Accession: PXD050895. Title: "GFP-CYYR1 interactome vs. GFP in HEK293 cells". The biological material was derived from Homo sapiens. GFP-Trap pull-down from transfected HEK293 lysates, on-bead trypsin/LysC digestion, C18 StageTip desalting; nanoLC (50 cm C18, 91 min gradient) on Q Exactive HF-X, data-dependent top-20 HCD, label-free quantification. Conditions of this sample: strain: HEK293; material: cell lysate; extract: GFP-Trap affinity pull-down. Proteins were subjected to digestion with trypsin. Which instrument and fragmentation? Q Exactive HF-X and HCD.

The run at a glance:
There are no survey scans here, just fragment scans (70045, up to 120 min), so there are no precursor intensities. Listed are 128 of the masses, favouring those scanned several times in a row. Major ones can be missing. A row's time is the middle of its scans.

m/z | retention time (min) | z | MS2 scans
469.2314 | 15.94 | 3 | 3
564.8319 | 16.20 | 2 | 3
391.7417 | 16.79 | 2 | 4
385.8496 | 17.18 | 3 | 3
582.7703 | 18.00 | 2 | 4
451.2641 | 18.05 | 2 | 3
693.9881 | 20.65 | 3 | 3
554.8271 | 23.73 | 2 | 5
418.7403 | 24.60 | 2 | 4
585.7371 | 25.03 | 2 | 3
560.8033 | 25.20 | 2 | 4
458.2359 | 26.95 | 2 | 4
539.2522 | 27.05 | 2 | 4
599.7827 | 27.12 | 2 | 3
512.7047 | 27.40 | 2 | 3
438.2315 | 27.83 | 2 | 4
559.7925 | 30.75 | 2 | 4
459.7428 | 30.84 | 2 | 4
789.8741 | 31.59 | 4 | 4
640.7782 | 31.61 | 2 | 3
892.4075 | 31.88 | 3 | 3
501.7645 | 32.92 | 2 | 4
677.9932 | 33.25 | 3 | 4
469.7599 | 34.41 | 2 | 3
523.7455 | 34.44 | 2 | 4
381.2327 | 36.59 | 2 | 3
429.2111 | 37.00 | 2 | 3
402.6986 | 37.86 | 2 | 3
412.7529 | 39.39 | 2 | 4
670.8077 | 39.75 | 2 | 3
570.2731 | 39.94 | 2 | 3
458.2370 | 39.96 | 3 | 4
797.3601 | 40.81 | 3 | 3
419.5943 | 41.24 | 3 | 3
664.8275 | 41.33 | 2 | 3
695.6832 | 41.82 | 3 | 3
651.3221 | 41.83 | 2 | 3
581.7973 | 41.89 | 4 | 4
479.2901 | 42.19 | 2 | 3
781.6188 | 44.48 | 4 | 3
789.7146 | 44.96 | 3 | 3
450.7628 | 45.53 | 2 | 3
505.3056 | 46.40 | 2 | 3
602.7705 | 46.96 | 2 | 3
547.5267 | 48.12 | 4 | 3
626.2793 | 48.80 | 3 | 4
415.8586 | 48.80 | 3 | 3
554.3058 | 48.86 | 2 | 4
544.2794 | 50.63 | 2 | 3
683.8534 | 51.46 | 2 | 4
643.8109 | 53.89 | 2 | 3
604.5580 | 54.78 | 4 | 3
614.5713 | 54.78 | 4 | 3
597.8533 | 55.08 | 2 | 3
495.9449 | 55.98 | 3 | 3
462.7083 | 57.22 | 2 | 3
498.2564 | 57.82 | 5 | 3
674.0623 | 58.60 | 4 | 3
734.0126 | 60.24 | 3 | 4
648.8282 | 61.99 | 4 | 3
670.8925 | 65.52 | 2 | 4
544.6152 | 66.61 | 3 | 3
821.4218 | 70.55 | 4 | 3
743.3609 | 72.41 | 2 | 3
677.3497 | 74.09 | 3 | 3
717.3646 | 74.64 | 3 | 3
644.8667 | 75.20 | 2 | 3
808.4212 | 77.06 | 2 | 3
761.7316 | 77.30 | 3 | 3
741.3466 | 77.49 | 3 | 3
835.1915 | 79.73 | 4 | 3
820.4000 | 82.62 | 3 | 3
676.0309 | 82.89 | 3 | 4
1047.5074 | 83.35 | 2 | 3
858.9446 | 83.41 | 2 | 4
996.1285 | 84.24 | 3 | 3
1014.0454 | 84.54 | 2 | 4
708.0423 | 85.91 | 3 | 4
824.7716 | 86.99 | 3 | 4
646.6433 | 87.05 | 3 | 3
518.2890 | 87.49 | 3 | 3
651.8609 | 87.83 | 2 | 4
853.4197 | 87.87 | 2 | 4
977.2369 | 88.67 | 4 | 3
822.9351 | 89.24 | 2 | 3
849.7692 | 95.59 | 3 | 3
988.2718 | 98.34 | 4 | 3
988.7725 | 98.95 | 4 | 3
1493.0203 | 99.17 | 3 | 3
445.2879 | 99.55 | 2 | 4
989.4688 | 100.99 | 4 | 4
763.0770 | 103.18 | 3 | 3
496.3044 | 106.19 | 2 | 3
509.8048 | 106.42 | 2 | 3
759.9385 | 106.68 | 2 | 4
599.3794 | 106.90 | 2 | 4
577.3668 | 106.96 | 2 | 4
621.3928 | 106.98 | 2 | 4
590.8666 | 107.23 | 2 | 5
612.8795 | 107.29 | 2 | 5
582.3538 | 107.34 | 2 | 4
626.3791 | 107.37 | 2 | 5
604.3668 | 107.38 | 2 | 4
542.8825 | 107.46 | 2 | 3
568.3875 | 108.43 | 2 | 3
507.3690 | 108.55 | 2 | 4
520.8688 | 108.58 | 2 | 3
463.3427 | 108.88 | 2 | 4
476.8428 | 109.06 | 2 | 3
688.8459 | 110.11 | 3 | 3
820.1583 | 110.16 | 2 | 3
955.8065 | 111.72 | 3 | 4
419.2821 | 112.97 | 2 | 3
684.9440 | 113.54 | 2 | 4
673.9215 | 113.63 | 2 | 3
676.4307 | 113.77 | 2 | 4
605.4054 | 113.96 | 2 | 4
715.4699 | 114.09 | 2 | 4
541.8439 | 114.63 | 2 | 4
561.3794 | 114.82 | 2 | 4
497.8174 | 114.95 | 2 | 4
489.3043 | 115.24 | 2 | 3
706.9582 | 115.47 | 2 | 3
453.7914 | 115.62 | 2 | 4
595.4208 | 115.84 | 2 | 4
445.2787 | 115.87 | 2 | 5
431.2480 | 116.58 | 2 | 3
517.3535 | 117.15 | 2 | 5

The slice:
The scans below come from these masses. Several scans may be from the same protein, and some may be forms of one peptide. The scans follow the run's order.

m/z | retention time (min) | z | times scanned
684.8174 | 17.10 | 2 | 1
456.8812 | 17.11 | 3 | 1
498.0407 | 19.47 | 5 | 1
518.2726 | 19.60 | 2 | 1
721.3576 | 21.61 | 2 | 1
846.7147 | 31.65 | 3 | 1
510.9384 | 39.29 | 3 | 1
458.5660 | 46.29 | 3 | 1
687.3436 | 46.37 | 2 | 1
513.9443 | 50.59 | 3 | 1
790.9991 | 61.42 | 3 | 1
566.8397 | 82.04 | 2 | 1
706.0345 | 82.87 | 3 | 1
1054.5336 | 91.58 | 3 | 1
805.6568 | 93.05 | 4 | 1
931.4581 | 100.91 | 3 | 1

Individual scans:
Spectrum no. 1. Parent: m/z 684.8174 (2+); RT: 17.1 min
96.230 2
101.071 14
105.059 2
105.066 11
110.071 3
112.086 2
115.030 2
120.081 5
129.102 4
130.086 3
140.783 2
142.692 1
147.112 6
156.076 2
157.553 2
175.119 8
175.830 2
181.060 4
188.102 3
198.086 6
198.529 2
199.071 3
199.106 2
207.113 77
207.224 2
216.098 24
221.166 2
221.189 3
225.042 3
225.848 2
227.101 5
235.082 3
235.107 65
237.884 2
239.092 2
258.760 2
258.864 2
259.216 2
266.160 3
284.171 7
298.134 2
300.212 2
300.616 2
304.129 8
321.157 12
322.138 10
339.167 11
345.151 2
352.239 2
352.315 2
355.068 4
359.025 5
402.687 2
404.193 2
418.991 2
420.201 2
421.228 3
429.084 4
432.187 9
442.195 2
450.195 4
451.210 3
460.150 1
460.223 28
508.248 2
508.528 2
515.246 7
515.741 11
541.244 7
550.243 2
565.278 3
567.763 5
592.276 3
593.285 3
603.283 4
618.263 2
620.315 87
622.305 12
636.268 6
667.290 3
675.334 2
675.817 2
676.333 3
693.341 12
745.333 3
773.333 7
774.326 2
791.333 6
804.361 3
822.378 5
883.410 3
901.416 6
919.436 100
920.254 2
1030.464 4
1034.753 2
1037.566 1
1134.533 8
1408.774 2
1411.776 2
Fragment ions:
y(1) +K	147.112
y(2) +H	284.171
y(3) +H	421.228
y(5) +GS	565.278
y(6) +G	622.305
y(7) +A	693.341
y(8) +E	822.378
y(9) +P	919.436
y(9)(2+)	460.223
y(11) +SQ	1134.533
y(11)(2+)	567.763
b(2) +SF	235.107
b(3) +S	322.138
b(4) +Q	450.195
b(8)	804.361
y(1)-18	129.102
y(1)-17	130.086
y(2)-18	266.160
y(7)-18	675.334
y(8)-18(2+)	402.687
y(9)-18	901.416
y(9)-18(2+)	451.210
y(10)-17	1030.464
y(10)-18(2+)	515.246
y(10)-17(2+)	515.741
b(3)-18	304.129
b(4)-18	432.187
a(2)	207.113
parent-18(2+)	675.817
internal-SQ-28	188.102
internal-SQ-18	198.086
internal-PE-28	199.106
internal-SQ	216.098
internal-PE	227.101
imm(Q)	101.071
imm(H)	110.071
imm(F)	120.081
Rank 1: SFSQPEAGGSHHK
Match confidence: confident

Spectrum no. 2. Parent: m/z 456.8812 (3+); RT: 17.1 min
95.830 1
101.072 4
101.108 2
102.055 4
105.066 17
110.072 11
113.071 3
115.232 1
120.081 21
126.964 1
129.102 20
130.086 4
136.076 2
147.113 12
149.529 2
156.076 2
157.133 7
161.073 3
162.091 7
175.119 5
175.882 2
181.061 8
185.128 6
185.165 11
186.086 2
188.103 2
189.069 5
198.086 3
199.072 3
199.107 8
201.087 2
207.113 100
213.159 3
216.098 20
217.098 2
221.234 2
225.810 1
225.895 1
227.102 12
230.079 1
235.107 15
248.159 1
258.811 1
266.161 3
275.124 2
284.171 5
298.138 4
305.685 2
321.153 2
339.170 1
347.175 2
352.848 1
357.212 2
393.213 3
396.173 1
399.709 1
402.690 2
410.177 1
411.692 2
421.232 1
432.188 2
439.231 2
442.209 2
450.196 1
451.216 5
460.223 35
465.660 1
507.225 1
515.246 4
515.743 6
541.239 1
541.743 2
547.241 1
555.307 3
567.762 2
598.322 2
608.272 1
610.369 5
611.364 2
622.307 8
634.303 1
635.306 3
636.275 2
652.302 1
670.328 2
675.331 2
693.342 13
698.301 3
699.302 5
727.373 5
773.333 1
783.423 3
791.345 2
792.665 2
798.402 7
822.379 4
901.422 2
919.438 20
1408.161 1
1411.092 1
Same neutral mass as scan 1, in a different charge state and at about the same time. Shared peaks include that scan's y(2), y(3), y(6), y(7), y(8), y(9), y(9)(2+) and y(11)(2+).
Fragment ions:
y(1) +K	147.113
y(2) +H	284.171
y(3) +H	421.232
y(6) +GGS	622.307
y(7) +A	693.342
y(7)(2+)	347.175
y(8) +E	822.379
y(8)(2+)	411.692
y(9) +P	919.438
y(9)(2+)	460.223
y(11)(2+) +SQ	567.762
b(2) +SF	235.107
b(4) +SQ	450.196
b(5) +P	547.241
y(1)-18	129.102
y(1)-17	130.086
y(2)-18	266.161
y(7)-18	675.331
y(8)-18(2+)	402.690
y(9)-18	901.422
y(9)-18(2+)	451.216
y(10)-18(2+)	515.246
y(10)-17(2+)	515.743
b(2)-18	217.098
b(4)-18	432.188
a(2)	207.113
internal-AGG	186.086
internal-SQ-28	188.103
internal-SQ-18	198.086
internal-PE-28	199.107
internal-EA	201.087
internal-SQ	216.098
internal-PE	227.102
internal-HH	275.124
internal-PEA	298.138
imm(Q)	101.072
imm(K)	101.108
imm(E)	102.055
imm(H)	110.072
imm(F)	120.081
Rank 1: SFSQPEAGGSHHK
Match confidence: confident

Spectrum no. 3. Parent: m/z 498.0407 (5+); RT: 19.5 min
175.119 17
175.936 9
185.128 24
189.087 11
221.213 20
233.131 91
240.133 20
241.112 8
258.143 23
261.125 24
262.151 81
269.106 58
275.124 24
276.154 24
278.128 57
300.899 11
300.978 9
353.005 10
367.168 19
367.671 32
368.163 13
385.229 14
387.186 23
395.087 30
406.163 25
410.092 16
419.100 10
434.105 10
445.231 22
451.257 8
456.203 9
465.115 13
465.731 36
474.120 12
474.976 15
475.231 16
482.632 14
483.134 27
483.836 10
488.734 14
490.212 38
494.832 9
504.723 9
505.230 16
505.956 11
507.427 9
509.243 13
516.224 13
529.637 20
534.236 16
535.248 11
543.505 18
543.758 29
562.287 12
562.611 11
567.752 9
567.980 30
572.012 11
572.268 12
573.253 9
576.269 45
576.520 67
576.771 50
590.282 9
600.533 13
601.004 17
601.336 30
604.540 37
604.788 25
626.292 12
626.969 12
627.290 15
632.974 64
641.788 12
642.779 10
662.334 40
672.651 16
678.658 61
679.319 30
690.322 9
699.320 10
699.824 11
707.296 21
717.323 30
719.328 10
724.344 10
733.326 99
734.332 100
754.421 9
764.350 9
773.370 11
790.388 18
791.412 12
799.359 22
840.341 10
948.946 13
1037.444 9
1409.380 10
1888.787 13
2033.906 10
Fragment ions:
y(2) +EK	276.154
y(4) +EE	534.236
y(5) +K	662.334
y(6) +Q	790.388
y(7)(2+) +V	445.231
y(15)(3+)	562.287
y(17)(2+) +PD	948.946
y(17)(3+)	632.974
y(18)(3+) +H	678.658
y(19)(3+) +H	724.344
y(21)(5+) +LM	483.836
b(2) +AL	185.128
b(5) +MHH	590.282
b(13)(2+)	699.320
b(15)(2+) +AE	799.359
y(2)-18	258.143
y(3)-18	387.186
y(4)-18	516.224
y(6)-17	773.370
b(5)-18	572.268
b(13)-18(2+)	690.322
b(13)(2+) M+1	699.824
Rank 1: ALMHHPDRHSGASAEVQKEEEK
Match confidence: confident

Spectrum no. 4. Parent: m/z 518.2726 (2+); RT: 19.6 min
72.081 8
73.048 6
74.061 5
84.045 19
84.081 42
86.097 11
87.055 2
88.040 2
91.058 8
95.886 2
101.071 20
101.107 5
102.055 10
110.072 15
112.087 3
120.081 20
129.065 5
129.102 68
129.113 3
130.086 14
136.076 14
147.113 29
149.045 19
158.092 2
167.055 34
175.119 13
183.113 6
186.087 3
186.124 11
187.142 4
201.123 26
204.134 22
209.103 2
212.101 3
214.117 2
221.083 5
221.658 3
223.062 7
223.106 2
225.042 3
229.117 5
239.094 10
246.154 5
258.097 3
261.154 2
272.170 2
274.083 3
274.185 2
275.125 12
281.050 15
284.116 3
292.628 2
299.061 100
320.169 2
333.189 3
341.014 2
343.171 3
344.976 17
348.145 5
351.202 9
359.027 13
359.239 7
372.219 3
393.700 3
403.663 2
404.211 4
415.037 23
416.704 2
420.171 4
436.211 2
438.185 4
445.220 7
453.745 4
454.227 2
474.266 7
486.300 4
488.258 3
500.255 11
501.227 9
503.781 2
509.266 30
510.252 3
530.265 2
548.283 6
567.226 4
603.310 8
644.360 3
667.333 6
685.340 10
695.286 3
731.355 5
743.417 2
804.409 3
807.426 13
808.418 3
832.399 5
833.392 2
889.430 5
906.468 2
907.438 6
Fragment ions:
y(1) +K	147.113
y(2) +G	204.134
y(3) +F	351.202
y(4) +H	488.258
y(5) +R	644.360
y(6) +Y	807.426
y(6)(2+)	404.211
y(7)(2+) +V	453.745
b(2) +EV	229.117
b(4) +YR	548.283
b(5) +H	685.340
b(5)(2+)	343.171
b(6) +F	832.399
b(6)(2+)	416.704
b(7) +G	889.430
b(7)(2+)	445.220
y(1)-18	129.102
y(1)-17	130.086
y(2)-18	186.124
y(3)-18	333.189
b(4)-18	530.265
b(5)-18	667.333
b(7)-18(2+)	436.211
a(1)	102.055
a(2)	201.123
a(6)	804.409
parent-18(2+)	509.266
imm(V)	72.081
imm(E-18)	84.045
imm(K-17)	84.081
imm(K)	101.107
imm(H)	110.072
imm(R-17)	112.087
imm(F)	120.081
imm(R)	129.113
imm(Y)	136.076
Rank 1: EVYRHFGK
Match confidence: confident
Likely co-fragmented peptide: HHYEQQQEDLAR (3+), giving y(1) 175.119, y(2) 246.154, b(2) 275.125, y(3) 359.239, b(3) 438.185, y(4) 474.266, b(4) 567.226, y(5) 603.310, b(5) 695.286

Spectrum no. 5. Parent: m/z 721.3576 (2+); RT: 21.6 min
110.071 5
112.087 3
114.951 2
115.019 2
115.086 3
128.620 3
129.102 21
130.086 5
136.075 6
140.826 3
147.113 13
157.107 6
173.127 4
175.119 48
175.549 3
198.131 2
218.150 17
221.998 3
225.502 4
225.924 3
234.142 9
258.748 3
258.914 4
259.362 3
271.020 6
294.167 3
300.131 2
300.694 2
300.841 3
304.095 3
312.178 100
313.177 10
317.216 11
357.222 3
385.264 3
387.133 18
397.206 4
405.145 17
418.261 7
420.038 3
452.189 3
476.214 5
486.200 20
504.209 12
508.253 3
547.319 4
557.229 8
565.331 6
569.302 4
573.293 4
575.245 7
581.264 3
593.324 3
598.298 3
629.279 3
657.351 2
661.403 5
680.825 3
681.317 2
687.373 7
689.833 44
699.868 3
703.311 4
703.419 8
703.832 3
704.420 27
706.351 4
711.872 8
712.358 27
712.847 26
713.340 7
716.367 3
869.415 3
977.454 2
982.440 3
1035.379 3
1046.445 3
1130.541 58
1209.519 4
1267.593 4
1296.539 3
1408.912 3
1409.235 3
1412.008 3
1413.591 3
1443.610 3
Fragment ions: nothing assigned
Rank 1: not identified

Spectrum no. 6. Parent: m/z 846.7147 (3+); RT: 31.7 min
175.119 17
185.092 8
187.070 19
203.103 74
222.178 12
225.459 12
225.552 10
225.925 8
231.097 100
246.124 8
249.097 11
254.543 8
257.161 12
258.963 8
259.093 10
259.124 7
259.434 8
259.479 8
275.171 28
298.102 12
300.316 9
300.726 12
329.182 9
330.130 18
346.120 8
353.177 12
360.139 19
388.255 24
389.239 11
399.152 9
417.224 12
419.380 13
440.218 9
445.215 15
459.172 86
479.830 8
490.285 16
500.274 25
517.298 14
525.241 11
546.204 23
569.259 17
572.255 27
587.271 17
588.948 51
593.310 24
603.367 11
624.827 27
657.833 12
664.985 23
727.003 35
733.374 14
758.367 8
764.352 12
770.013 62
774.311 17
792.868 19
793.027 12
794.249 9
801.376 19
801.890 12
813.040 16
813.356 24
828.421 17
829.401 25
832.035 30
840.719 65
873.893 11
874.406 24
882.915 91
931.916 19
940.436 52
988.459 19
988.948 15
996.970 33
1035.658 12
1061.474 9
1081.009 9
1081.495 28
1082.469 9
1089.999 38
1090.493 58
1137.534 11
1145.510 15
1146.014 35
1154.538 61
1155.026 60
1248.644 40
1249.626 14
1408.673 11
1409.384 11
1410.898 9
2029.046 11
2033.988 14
Fragment ions:
y(1) +R	175.119
y(8)(2+)	500.274
y(10)(2+) +GE	593.310
y(11)(2+) +E	657.833
y(14)(2+) +SAE	801.376
y(15)(2+) +Y	882.915
y(16)(2+) +D	940.436
y(17)(2+) +I	996.970
y(18)(2+) +E	1061.474
y(19)(2+) +G	1089.999
y(19)(3+)	727.003
y(20)(2+) +E	1154.538
y(20)(3+)	770.013
b(2) +TE	231.097
b(3) +E	360.139
b(5) +GE	546.204
b(7) +ID	774.311
y(14)-17(2+)	792.868
y(15)-17(2+)	874.406
y(16)-17(2+)	931.916
y(17)-17(2+)	988.459
y(19)-18(2+)	1081.009
y(19)-17(2+)	1081.495
y(20)-18(2+)	1145.510
y(20)-17(2+)	1146.014
b(4)-18	399.152
a(2)	203.103
parent-18(3+)	840.719
internal-EG	187.070
internal-EE	259.093
internal-AEE	330.130
y(19)(2+) M+1	1090.493
Rank 1: TEEGEIDYSAEEGENRREATPR
Match confidence: confident

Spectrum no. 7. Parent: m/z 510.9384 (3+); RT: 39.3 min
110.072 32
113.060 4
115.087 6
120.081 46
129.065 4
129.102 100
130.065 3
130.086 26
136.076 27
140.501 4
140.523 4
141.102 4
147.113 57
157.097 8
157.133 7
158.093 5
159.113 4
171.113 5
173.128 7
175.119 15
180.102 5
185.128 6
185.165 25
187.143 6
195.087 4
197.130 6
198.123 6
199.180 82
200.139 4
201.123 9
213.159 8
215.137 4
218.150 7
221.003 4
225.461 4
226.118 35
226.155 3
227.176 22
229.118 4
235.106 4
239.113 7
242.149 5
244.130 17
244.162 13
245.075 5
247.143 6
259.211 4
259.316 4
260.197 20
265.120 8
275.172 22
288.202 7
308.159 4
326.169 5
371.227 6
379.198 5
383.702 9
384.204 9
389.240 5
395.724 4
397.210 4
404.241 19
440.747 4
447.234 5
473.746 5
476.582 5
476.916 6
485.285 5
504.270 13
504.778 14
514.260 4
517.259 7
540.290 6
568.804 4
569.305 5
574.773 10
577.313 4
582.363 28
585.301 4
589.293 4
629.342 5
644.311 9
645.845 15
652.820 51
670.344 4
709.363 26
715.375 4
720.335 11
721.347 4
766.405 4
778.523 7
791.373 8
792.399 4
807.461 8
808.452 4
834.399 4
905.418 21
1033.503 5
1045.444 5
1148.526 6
Fragment ions:
y(1) +K	147.113
y(2) +I	260.197
y(3) +E	389.240
y(4) +D	504.270
y(6) +SE	720.335
y(7) +A	791.373
y(8) +N	905.418
y(9) +K	1033.503
y(9)(2+)	517.259
y(10) +D	1148.526
y(10)(2+)	574.773
y(12)(2+) +GV	652.820
y(13)(2+) +L	709.363
b(2) +IL	227.176
y(1)-18	129.102
y(1)-17	130.086
y(3)-18	371.227
y(12)-17(2+)	644.311
b(9)-18(2+)	440.747
a(2)	199.180
Rank 1: ILGVDKNASEDEIK
Match confidence: confident

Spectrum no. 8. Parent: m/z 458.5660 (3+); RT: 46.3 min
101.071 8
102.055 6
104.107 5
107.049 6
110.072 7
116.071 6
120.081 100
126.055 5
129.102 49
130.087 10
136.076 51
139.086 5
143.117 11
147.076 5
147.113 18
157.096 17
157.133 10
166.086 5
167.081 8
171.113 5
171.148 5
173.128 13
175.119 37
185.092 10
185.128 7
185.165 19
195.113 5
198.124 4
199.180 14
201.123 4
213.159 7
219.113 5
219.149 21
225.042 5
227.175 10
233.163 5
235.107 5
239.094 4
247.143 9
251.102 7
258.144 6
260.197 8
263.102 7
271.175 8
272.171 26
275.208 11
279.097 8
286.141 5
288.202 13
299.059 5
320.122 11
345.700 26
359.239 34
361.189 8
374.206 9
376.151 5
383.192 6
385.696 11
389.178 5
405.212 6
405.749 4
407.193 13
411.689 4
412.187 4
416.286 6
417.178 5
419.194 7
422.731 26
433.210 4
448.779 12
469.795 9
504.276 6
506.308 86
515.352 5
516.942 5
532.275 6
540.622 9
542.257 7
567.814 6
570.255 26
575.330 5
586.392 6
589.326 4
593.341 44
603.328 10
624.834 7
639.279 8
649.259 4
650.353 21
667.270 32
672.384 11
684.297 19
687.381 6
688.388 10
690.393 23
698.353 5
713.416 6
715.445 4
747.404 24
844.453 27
Fragment ions:
y(1) +R	175.119
y(2) +I	288.202
y(3) +A	359.239
y(4) +F	506.308
y(5) +S	593.341
y(6) +P	690.393
y(6)(2+)	345.700
b(3) +KYD	407.193
b(4) +Y	570.255
b(5) +N	684.297
y(2)-17	271.175
y(5)-18	575.330
y(6)-18	672.384
b(3)-18	389.178
b(5)-17	667.270
a(4)	542.257
internal-PS-28	157.096
internal-AI-28	157.133
internal-PS-18	167.081
internal-PS	185.092
internal-AI	185.128
internal-FA	219.113
internal-SF	235.107
internal-YD-28	251.102
internal-YD	279.097
imm(F)	120.081
imm(Y)	136.076
Rank 1: KYDYNPSFAIR
Match confidence: confident
Likely co-fragmented peptide: VFDGIPPPYDKK (3+), giving y(1) 147.113, b(2) 247.143, y(2) 275.208, b(4) 419.194, b(5) 532.275, y(5) 650.353, y(6) 747.404, y(7) 844.453

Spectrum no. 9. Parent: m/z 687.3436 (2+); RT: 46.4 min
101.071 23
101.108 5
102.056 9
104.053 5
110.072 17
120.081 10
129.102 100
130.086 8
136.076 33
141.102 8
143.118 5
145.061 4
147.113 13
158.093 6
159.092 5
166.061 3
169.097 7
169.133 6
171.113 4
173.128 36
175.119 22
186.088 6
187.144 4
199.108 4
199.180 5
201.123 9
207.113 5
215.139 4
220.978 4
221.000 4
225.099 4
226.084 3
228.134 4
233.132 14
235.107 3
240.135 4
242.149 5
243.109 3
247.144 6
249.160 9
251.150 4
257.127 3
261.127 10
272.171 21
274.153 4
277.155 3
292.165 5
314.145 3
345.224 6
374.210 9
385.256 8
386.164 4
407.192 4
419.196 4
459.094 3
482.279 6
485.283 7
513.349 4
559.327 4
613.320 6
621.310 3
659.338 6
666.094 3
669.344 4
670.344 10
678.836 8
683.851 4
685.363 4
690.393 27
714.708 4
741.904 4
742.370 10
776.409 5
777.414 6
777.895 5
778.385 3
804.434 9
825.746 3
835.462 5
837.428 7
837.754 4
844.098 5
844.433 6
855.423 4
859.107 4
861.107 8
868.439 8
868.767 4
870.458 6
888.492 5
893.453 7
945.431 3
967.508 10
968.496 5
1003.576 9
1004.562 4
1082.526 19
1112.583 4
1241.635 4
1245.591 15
Same neutral mass as scan 8, at another charge and at about the same time. Shared peaks include that scan's b(3), y(1) and y(6).
Fragment ions:
y(1) +R	175.119
y(6)	690.393
y(7) +N	804.434
y(8) +Y	967.508
y(9) +D	1082.526
y(10) +Y	1245.591
b(2) +KY	292.165
b(3) +D	407.192
y(1)-17	158.093
b(2)-18	274.153
a(1)	101.108
parent-17(2+)	678.836
imm(F)	120.081
imm(Y)	136.076
Rank 1: KYDYNPSFAIR
Match confidence: confident
Likely co-fragmented peptide: TVQQHQMVNQALKEEIKEMHGLR (4+), giving b(2) 201.123, y(3) 345.224, y(5) 613.320, y(6) 742.370, y(7) 870.458, y(9) 1112.583, y(10) 1241.635

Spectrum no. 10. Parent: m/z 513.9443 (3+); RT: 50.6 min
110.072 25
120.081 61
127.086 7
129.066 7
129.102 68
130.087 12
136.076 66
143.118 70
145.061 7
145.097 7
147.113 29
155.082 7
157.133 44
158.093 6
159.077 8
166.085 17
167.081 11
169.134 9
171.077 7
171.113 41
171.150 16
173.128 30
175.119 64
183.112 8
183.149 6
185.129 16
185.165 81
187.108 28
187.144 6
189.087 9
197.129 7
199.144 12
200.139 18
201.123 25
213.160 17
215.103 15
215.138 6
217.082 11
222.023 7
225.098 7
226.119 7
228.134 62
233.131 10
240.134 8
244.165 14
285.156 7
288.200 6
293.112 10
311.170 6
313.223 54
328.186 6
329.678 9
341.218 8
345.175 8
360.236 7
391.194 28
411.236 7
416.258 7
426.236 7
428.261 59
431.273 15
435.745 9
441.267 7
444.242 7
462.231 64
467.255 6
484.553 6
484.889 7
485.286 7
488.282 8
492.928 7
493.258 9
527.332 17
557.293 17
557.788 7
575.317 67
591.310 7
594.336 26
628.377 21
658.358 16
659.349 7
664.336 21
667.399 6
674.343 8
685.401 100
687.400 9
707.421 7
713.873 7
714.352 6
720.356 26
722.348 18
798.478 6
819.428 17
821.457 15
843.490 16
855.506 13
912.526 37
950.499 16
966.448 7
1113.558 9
Fragment ions:
y(1) +K	147.113
y(3) +GR	360.236
y(4) +A	431.273
y(5) +Y	594.336
y(6) +L	707.421
y(7) +N	821.457
y(7)(2+)	411.236
y(8) +E	950.499
y(9) +Y	1113.558
y(9)(2+)	557.293
y(11)(2+) +DV	664.336
y(12)(2+) +V	713.873
b(2) +IV	213.160
b(3) +D	328.186
y(1)-18	129.102
y(1)-17	130.087
a(2)	185.165
imm(Y)	136.076
Rank 1: IVDVYENLYAGRK
Match confidence: confident
Likely co-fragmented peptide: TDKVFEVM(ox)LATDR (3+), giving y(1) 175.119, b(2) 217.082, b(3) 345.175, y(3) 391.194, b(4) 444.242, y(4) 462.231, y(5) 575.317, b(5) 591.310, b(6) 720.356, y(6) 722.348, b(7) 819.428

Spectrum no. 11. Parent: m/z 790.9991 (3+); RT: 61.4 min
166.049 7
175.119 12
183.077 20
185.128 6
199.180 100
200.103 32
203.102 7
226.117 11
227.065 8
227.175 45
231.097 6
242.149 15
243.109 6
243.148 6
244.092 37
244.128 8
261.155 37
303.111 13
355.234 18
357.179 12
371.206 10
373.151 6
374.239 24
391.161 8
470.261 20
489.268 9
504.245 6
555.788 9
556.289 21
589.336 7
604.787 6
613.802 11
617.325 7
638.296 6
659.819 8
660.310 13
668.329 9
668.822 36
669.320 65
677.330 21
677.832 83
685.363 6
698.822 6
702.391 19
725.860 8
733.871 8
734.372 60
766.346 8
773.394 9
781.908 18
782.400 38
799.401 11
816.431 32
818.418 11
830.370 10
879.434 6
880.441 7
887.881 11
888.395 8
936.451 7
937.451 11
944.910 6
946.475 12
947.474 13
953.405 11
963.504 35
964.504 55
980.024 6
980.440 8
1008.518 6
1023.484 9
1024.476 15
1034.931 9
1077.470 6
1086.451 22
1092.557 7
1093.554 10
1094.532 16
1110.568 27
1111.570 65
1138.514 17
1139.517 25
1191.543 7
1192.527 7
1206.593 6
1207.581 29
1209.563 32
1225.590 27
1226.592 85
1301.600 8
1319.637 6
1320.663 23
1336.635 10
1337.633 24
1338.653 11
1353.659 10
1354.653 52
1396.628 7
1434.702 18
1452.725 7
Fragment ions:
y(7)	880.441
y(9) +EE	1138.514
y(10) +Y	1301.600
y(13)(2+) +TEQ	830.370
y(14)(2+) +D	887.881
y(15)(2+) +M	953.405
y(16)(2+) +Y	1034.931
y(17)(2+) +C	1086.451
b(2) +AQ	200.103
b(3) +C	303.111
y(15)-17(2+)	944.910
b(2)-17	183.077
y(9) M+1	1139.517
Rank 1: AQCYMDTEQYEEAVRDYEK
Match confidence: fairly confident
Likely co-fragmented peptide: LLQDFFNGRDLNK (2+), giving b(2) 227.175, y(2) 261.155, b(3) 355.234, y(3) 374.239, b(4) 470.261, b(5) 617.325, y(7) 816.431, y(9) 1110.568, y(10) 1225.590

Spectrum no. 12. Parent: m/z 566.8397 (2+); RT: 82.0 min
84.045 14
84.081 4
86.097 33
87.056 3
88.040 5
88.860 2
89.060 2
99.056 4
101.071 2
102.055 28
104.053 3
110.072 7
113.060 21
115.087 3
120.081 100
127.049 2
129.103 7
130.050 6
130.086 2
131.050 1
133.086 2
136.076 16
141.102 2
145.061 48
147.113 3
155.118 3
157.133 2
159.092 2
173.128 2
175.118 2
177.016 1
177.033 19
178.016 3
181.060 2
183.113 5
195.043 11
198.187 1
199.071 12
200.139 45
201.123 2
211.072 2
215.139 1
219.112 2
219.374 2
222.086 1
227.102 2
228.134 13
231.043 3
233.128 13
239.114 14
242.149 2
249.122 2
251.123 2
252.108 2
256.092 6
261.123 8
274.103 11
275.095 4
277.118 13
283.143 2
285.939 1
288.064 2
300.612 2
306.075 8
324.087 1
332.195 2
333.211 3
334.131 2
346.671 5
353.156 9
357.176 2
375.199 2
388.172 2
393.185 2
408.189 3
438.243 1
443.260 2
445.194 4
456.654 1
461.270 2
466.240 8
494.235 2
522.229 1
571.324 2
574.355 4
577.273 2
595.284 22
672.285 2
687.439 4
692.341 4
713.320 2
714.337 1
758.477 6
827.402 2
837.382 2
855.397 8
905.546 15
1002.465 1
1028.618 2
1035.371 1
Fragment ions:
y(1) +K	147.113
y(3) +SV	333.211
y(4) +Q	461.270
y(5) +L	574.355
y(6) +I	687.439
y(7) +A	758.477
y(8) +F	905.546
b(2) +NI	228.134
b(3) +F	375.199
y(1)-18	129.103
y(1)-17	130.086
y(4)-18	443.260
a(1)	87.056
a(2)	200.139
internal-IFA	332.195
imm(Q-17)	84.045
imm(K-17)	84.081
imm(L/I)	86.097
imm(Q)	101.071
imm(F)	120.081
Rank 1: NIFAILQSVK
Match confidence: confident

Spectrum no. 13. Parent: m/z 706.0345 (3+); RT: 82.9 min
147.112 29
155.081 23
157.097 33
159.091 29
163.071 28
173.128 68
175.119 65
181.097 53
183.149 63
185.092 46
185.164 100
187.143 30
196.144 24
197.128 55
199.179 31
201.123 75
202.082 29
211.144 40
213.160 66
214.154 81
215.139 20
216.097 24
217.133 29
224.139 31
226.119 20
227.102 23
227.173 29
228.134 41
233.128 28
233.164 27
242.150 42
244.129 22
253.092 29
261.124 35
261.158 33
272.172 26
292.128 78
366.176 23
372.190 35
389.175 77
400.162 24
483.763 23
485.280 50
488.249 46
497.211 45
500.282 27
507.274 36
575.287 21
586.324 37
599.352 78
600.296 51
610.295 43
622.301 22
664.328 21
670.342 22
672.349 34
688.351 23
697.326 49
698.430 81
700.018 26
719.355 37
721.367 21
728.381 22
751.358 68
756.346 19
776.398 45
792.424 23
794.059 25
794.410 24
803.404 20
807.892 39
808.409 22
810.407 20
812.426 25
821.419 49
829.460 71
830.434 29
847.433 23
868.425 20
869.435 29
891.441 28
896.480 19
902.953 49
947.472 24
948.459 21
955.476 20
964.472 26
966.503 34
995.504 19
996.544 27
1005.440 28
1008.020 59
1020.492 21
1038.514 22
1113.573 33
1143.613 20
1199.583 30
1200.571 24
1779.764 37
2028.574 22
Fragment ions:
y(1) +R	175.119
y(4) +KGM(ox)	507.274
y(5) +D	622.301
y(6) +V	721.367
y(7) +F	868.425
y(8) +S	955.476
y(10) +PF	1199.583
y(10)(2+)	600.296
y(13)(2+) +TNS	751.358
y(14)(2+) +I	807.892
b(2) +QL	242.150
y(13)-64(2+)	719.355
b(2)-18	224.139
b(3)-17	372.190
b(4)-17	485.280
b(6)-18	698.430
b(9)-18	996.544
b(10)-18	1143.613
a(2)	214.154
parent-18(3+)	700.018
Rank 1: QLFLITNSPFSFVDKGM(ox)R
Match confidence: confident

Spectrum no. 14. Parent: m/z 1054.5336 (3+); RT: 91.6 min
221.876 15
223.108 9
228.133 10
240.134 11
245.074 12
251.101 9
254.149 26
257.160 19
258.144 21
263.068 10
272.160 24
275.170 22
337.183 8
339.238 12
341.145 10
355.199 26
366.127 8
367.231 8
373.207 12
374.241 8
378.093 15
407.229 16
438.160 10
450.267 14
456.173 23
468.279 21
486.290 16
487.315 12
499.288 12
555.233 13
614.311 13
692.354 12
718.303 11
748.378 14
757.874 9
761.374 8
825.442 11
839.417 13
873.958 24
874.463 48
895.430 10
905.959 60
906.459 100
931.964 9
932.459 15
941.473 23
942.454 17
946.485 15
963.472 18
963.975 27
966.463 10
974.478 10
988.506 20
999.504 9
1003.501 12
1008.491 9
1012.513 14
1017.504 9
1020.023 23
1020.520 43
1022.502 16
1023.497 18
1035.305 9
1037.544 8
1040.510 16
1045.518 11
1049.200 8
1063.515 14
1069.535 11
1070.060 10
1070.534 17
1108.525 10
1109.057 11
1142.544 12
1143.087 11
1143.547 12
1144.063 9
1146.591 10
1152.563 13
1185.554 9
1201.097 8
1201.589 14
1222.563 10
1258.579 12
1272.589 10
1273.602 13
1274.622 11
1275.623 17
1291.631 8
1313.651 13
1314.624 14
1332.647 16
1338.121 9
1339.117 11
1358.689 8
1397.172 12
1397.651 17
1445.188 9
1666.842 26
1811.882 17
Fragment ions:
y(2) +QK	275.170
y(3) +V	374.241
y(4) +L	487.315
y(8)	946.485
y(10) +SL	1146.591
y(14)	1666.842
y(17)(2+) +QNH	1023.497
y(20)(2+) +LEI	1201.097
y(21)(2+) +F	1274.622
b(5)	499.288
b(6) +D	614.311
b(7) +F	761.374
b(8) +L	874.463
b(9) +E	1003.501
b(12) +IQN	1358.689
b(13)(2+) +H	748.378
b(17)(2+)	1008.491
b(23)(2+)	1338.121
y(2)-18	257.160
y(2)-17	258.144
b(17)-18(2+)	999.504
b(20)-18(2+)	1143.087
b(20)-17(2+)	1143.547
y(20)(2+) M+1	1201.589
Rank 1: LGAKEDFLEIQNHPFFESLSWADLVQK
Match confidence: confident

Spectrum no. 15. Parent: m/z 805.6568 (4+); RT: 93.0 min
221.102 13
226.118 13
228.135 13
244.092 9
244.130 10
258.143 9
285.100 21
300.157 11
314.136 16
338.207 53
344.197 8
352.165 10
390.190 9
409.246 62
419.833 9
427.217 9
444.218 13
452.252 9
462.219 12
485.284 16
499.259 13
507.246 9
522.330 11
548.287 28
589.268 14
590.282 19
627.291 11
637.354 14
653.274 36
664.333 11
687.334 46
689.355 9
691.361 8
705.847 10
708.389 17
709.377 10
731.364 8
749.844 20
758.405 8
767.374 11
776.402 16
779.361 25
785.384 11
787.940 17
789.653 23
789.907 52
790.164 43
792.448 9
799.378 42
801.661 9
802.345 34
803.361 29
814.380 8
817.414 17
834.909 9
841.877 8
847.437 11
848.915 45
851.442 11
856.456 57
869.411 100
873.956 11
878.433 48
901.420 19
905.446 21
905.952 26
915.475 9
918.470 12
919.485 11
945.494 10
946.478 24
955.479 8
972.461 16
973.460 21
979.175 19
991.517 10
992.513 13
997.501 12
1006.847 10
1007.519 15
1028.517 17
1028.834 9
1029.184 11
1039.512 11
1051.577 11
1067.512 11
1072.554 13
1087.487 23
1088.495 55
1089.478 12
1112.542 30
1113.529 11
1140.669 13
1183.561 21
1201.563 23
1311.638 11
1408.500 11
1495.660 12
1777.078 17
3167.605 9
Fragment ions:
y(7)	869.411
y(8) +K	997.501
y(8)(2+)	499.259
y(9) +D	1112.542
y(10) +A	1183.561
y(11) +Q	1311.638
y(12)(2+) +V	705.847
y(17)(2+)	992.513
y(21)(3+)	856.456
y(25)(3+)	979.175
b(2) +HM(ox)	285.100
b(4)(2+) +VG	221.102
b(6) +PD	653.274
b(12)(2+)	749.844
b(13)(2+) +V	799.378
b(14)(2+) +V	848.915
b(15)(2+) +I	905.446
b(6)-64	589.268
b(16)-17(2+)	946.478
parent-64(4+)	789.653
parent-64(4+) M+1	789.907
parent-64(4+) M+2	790.164
b(15)(2+) M+1	905.952
Rank 1: HM(ox)VGPDWRQLFDVVIVQADKPSFFTDR
Match confidence: confident

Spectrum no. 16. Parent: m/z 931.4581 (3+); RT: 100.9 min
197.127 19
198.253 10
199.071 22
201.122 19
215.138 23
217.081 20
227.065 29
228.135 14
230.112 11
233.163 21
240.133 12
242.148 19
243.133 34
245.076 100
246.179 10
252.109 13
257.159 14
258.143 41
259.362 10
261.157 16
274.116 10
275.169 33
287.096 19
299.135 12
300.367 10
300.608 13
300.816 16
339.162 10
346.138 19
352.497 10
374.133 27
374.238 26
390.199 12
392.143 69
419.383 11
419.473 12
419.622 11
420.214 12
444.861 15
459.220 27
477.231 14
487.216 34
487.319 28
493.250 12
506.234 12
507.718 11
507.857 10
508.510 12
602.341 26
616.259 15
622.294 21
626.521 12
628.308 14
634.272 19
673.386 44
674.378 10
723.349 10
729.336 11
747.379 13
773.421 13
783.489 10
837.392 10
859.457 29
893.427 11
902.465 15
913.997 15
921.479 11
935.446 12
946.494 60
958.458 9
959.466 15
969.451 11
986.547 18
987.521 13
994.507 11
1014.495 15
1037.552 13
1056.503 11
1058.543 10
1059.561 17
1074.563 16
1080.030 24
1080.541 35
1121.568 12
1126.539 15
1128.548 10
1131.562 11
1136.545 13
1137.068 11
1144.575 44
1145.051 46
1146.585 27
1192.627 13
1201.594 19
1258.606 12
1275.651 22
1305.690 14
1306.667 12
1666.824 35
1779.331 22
Compared with scan 14, this peptide measures about 369.23 Da lighter. Shared peaks include that scan's y(2), y(3), y(4), y(8) and y(14). Shifted by that mass: scan 14's b(7) to 392.143 (b(3) here), b(9) to 634.272 (b(5) here).
Fragment ions:
y(2) +QK	275.169
y(3) +V	374.238
y(4) +L	487.319
y(5) +D	602.341
y(6) +A	673.386
y(7) +W	859.457
y(8) +S	946.494
y(9) +L	1059.561
y(11) +ES	1275.651
y(14) +PFF	1666.824
y(15)(2+) +H	902.465
y(16)(2+) +N	959.466
y(18)(2+) +IQ	1080.030
y(19)(2+) +E	1144.575
b(2) +ED	245.076
b(3) +F	392.143
b(5) +LE	634.272
y(2)-18	257.159
y(2)-17	258.143
y(11)-17	1258.606
y(17)-18(2+)	1014.495
b(2)-18	227.065
b(3)-18	374.133
b(4)-18	487.216
b(5)-18	616.259
b(6)-18	729.336
b(16)-18(2+)	958.458
a(2)	217.081
internal-SL	201.122
internal-LE-28	215.138
internal-VQ	228.135
internal-FL-28	233.163
internal-IQ	242.148
internal-LE	243.133
internal-NH	252.109
internal-FL	261.157
internal-SW	274.116
internal-FLE	390.199
internal-FESL	477.231
internal-IQNH	493.250
y(18)(2+) M+1	1080.541
Rank 1: EDFLEIQNHPFFESLSWADLVQK
Match confidence: confident

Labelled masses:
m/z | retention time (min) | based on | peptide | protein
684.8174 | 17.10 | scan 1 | SFSQPEAGGSHHK | HNRNPLL
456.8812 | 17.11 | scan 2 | SFSQPEAGGSHHK | HNRNPLL
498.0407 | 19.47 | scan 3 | ALMHHPDRHSGASAEVQKEEEK | DNAJC7
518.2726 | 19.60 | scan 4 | EVYRHFGK | RPL18
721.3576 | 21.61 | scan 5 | not assigned | -
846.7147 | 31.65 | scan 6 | TEEGEIDYSAEEGENRREATPR | HNRNPLL
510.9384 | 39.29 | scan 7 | ILGVDKNASEDEIK | DNAJC7
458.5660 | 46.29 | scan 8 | KYDYNPSFAIR | NT5DC2
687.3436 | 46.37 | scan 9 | KYDYNPSFAIR | NT5DC2
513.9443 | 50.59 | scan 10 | IVDVYENLYAGRK | MAPKAPK2
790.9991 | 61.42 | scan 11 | AQCYMDTEQYEEAVRDYEK | DNAJC7
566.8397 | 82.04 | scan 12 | NIFAILQSVK | CDC73
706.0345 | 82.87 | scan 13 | QLFLITNSPFSFVDKGM(ox)R | NT5DC2
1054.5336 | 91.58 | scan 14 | LGAKEDFLEIQNHPFFESLSWADLVQK | SGK3
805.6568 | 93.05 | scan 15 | HM(ox)VGPDWRQLFDVVIVQADKPSFFTDR | NT5DC2
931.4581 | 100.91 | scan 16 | EDFLEIQNHPFFESLSWADLVQK | SGK3

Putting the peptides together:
- Scans 1, 2 and 6: 2 peptides of Heterogeneous nuclear ribonucleoprotein L-like (HNRNPLL, Q8WVV9). These scans cover residues 27-48 and 59-71 of its 542 residues.
- Scans 3, 7 and 11: 3 peptides of DnaJ homolog subfamily C member 7 (DNAJC7, Q99615). These scans cover residues 335-353, 385-398 and 405-426 of its 494 residues.
- Scans 8, 9, 13 and 15: 3 peptides of 5'-nucleotidase domain-containing protein 2 (NT5DC2, Q9H857). These scans cover residues 109-119 and 263-307 of its 520 residues.
- Scans 14 and 16: 2 peptides of Serine/threonine-protein kinase Sgk3 (SGK3, Q96BR1). These scans cover residues 404-430 of its 496 residues.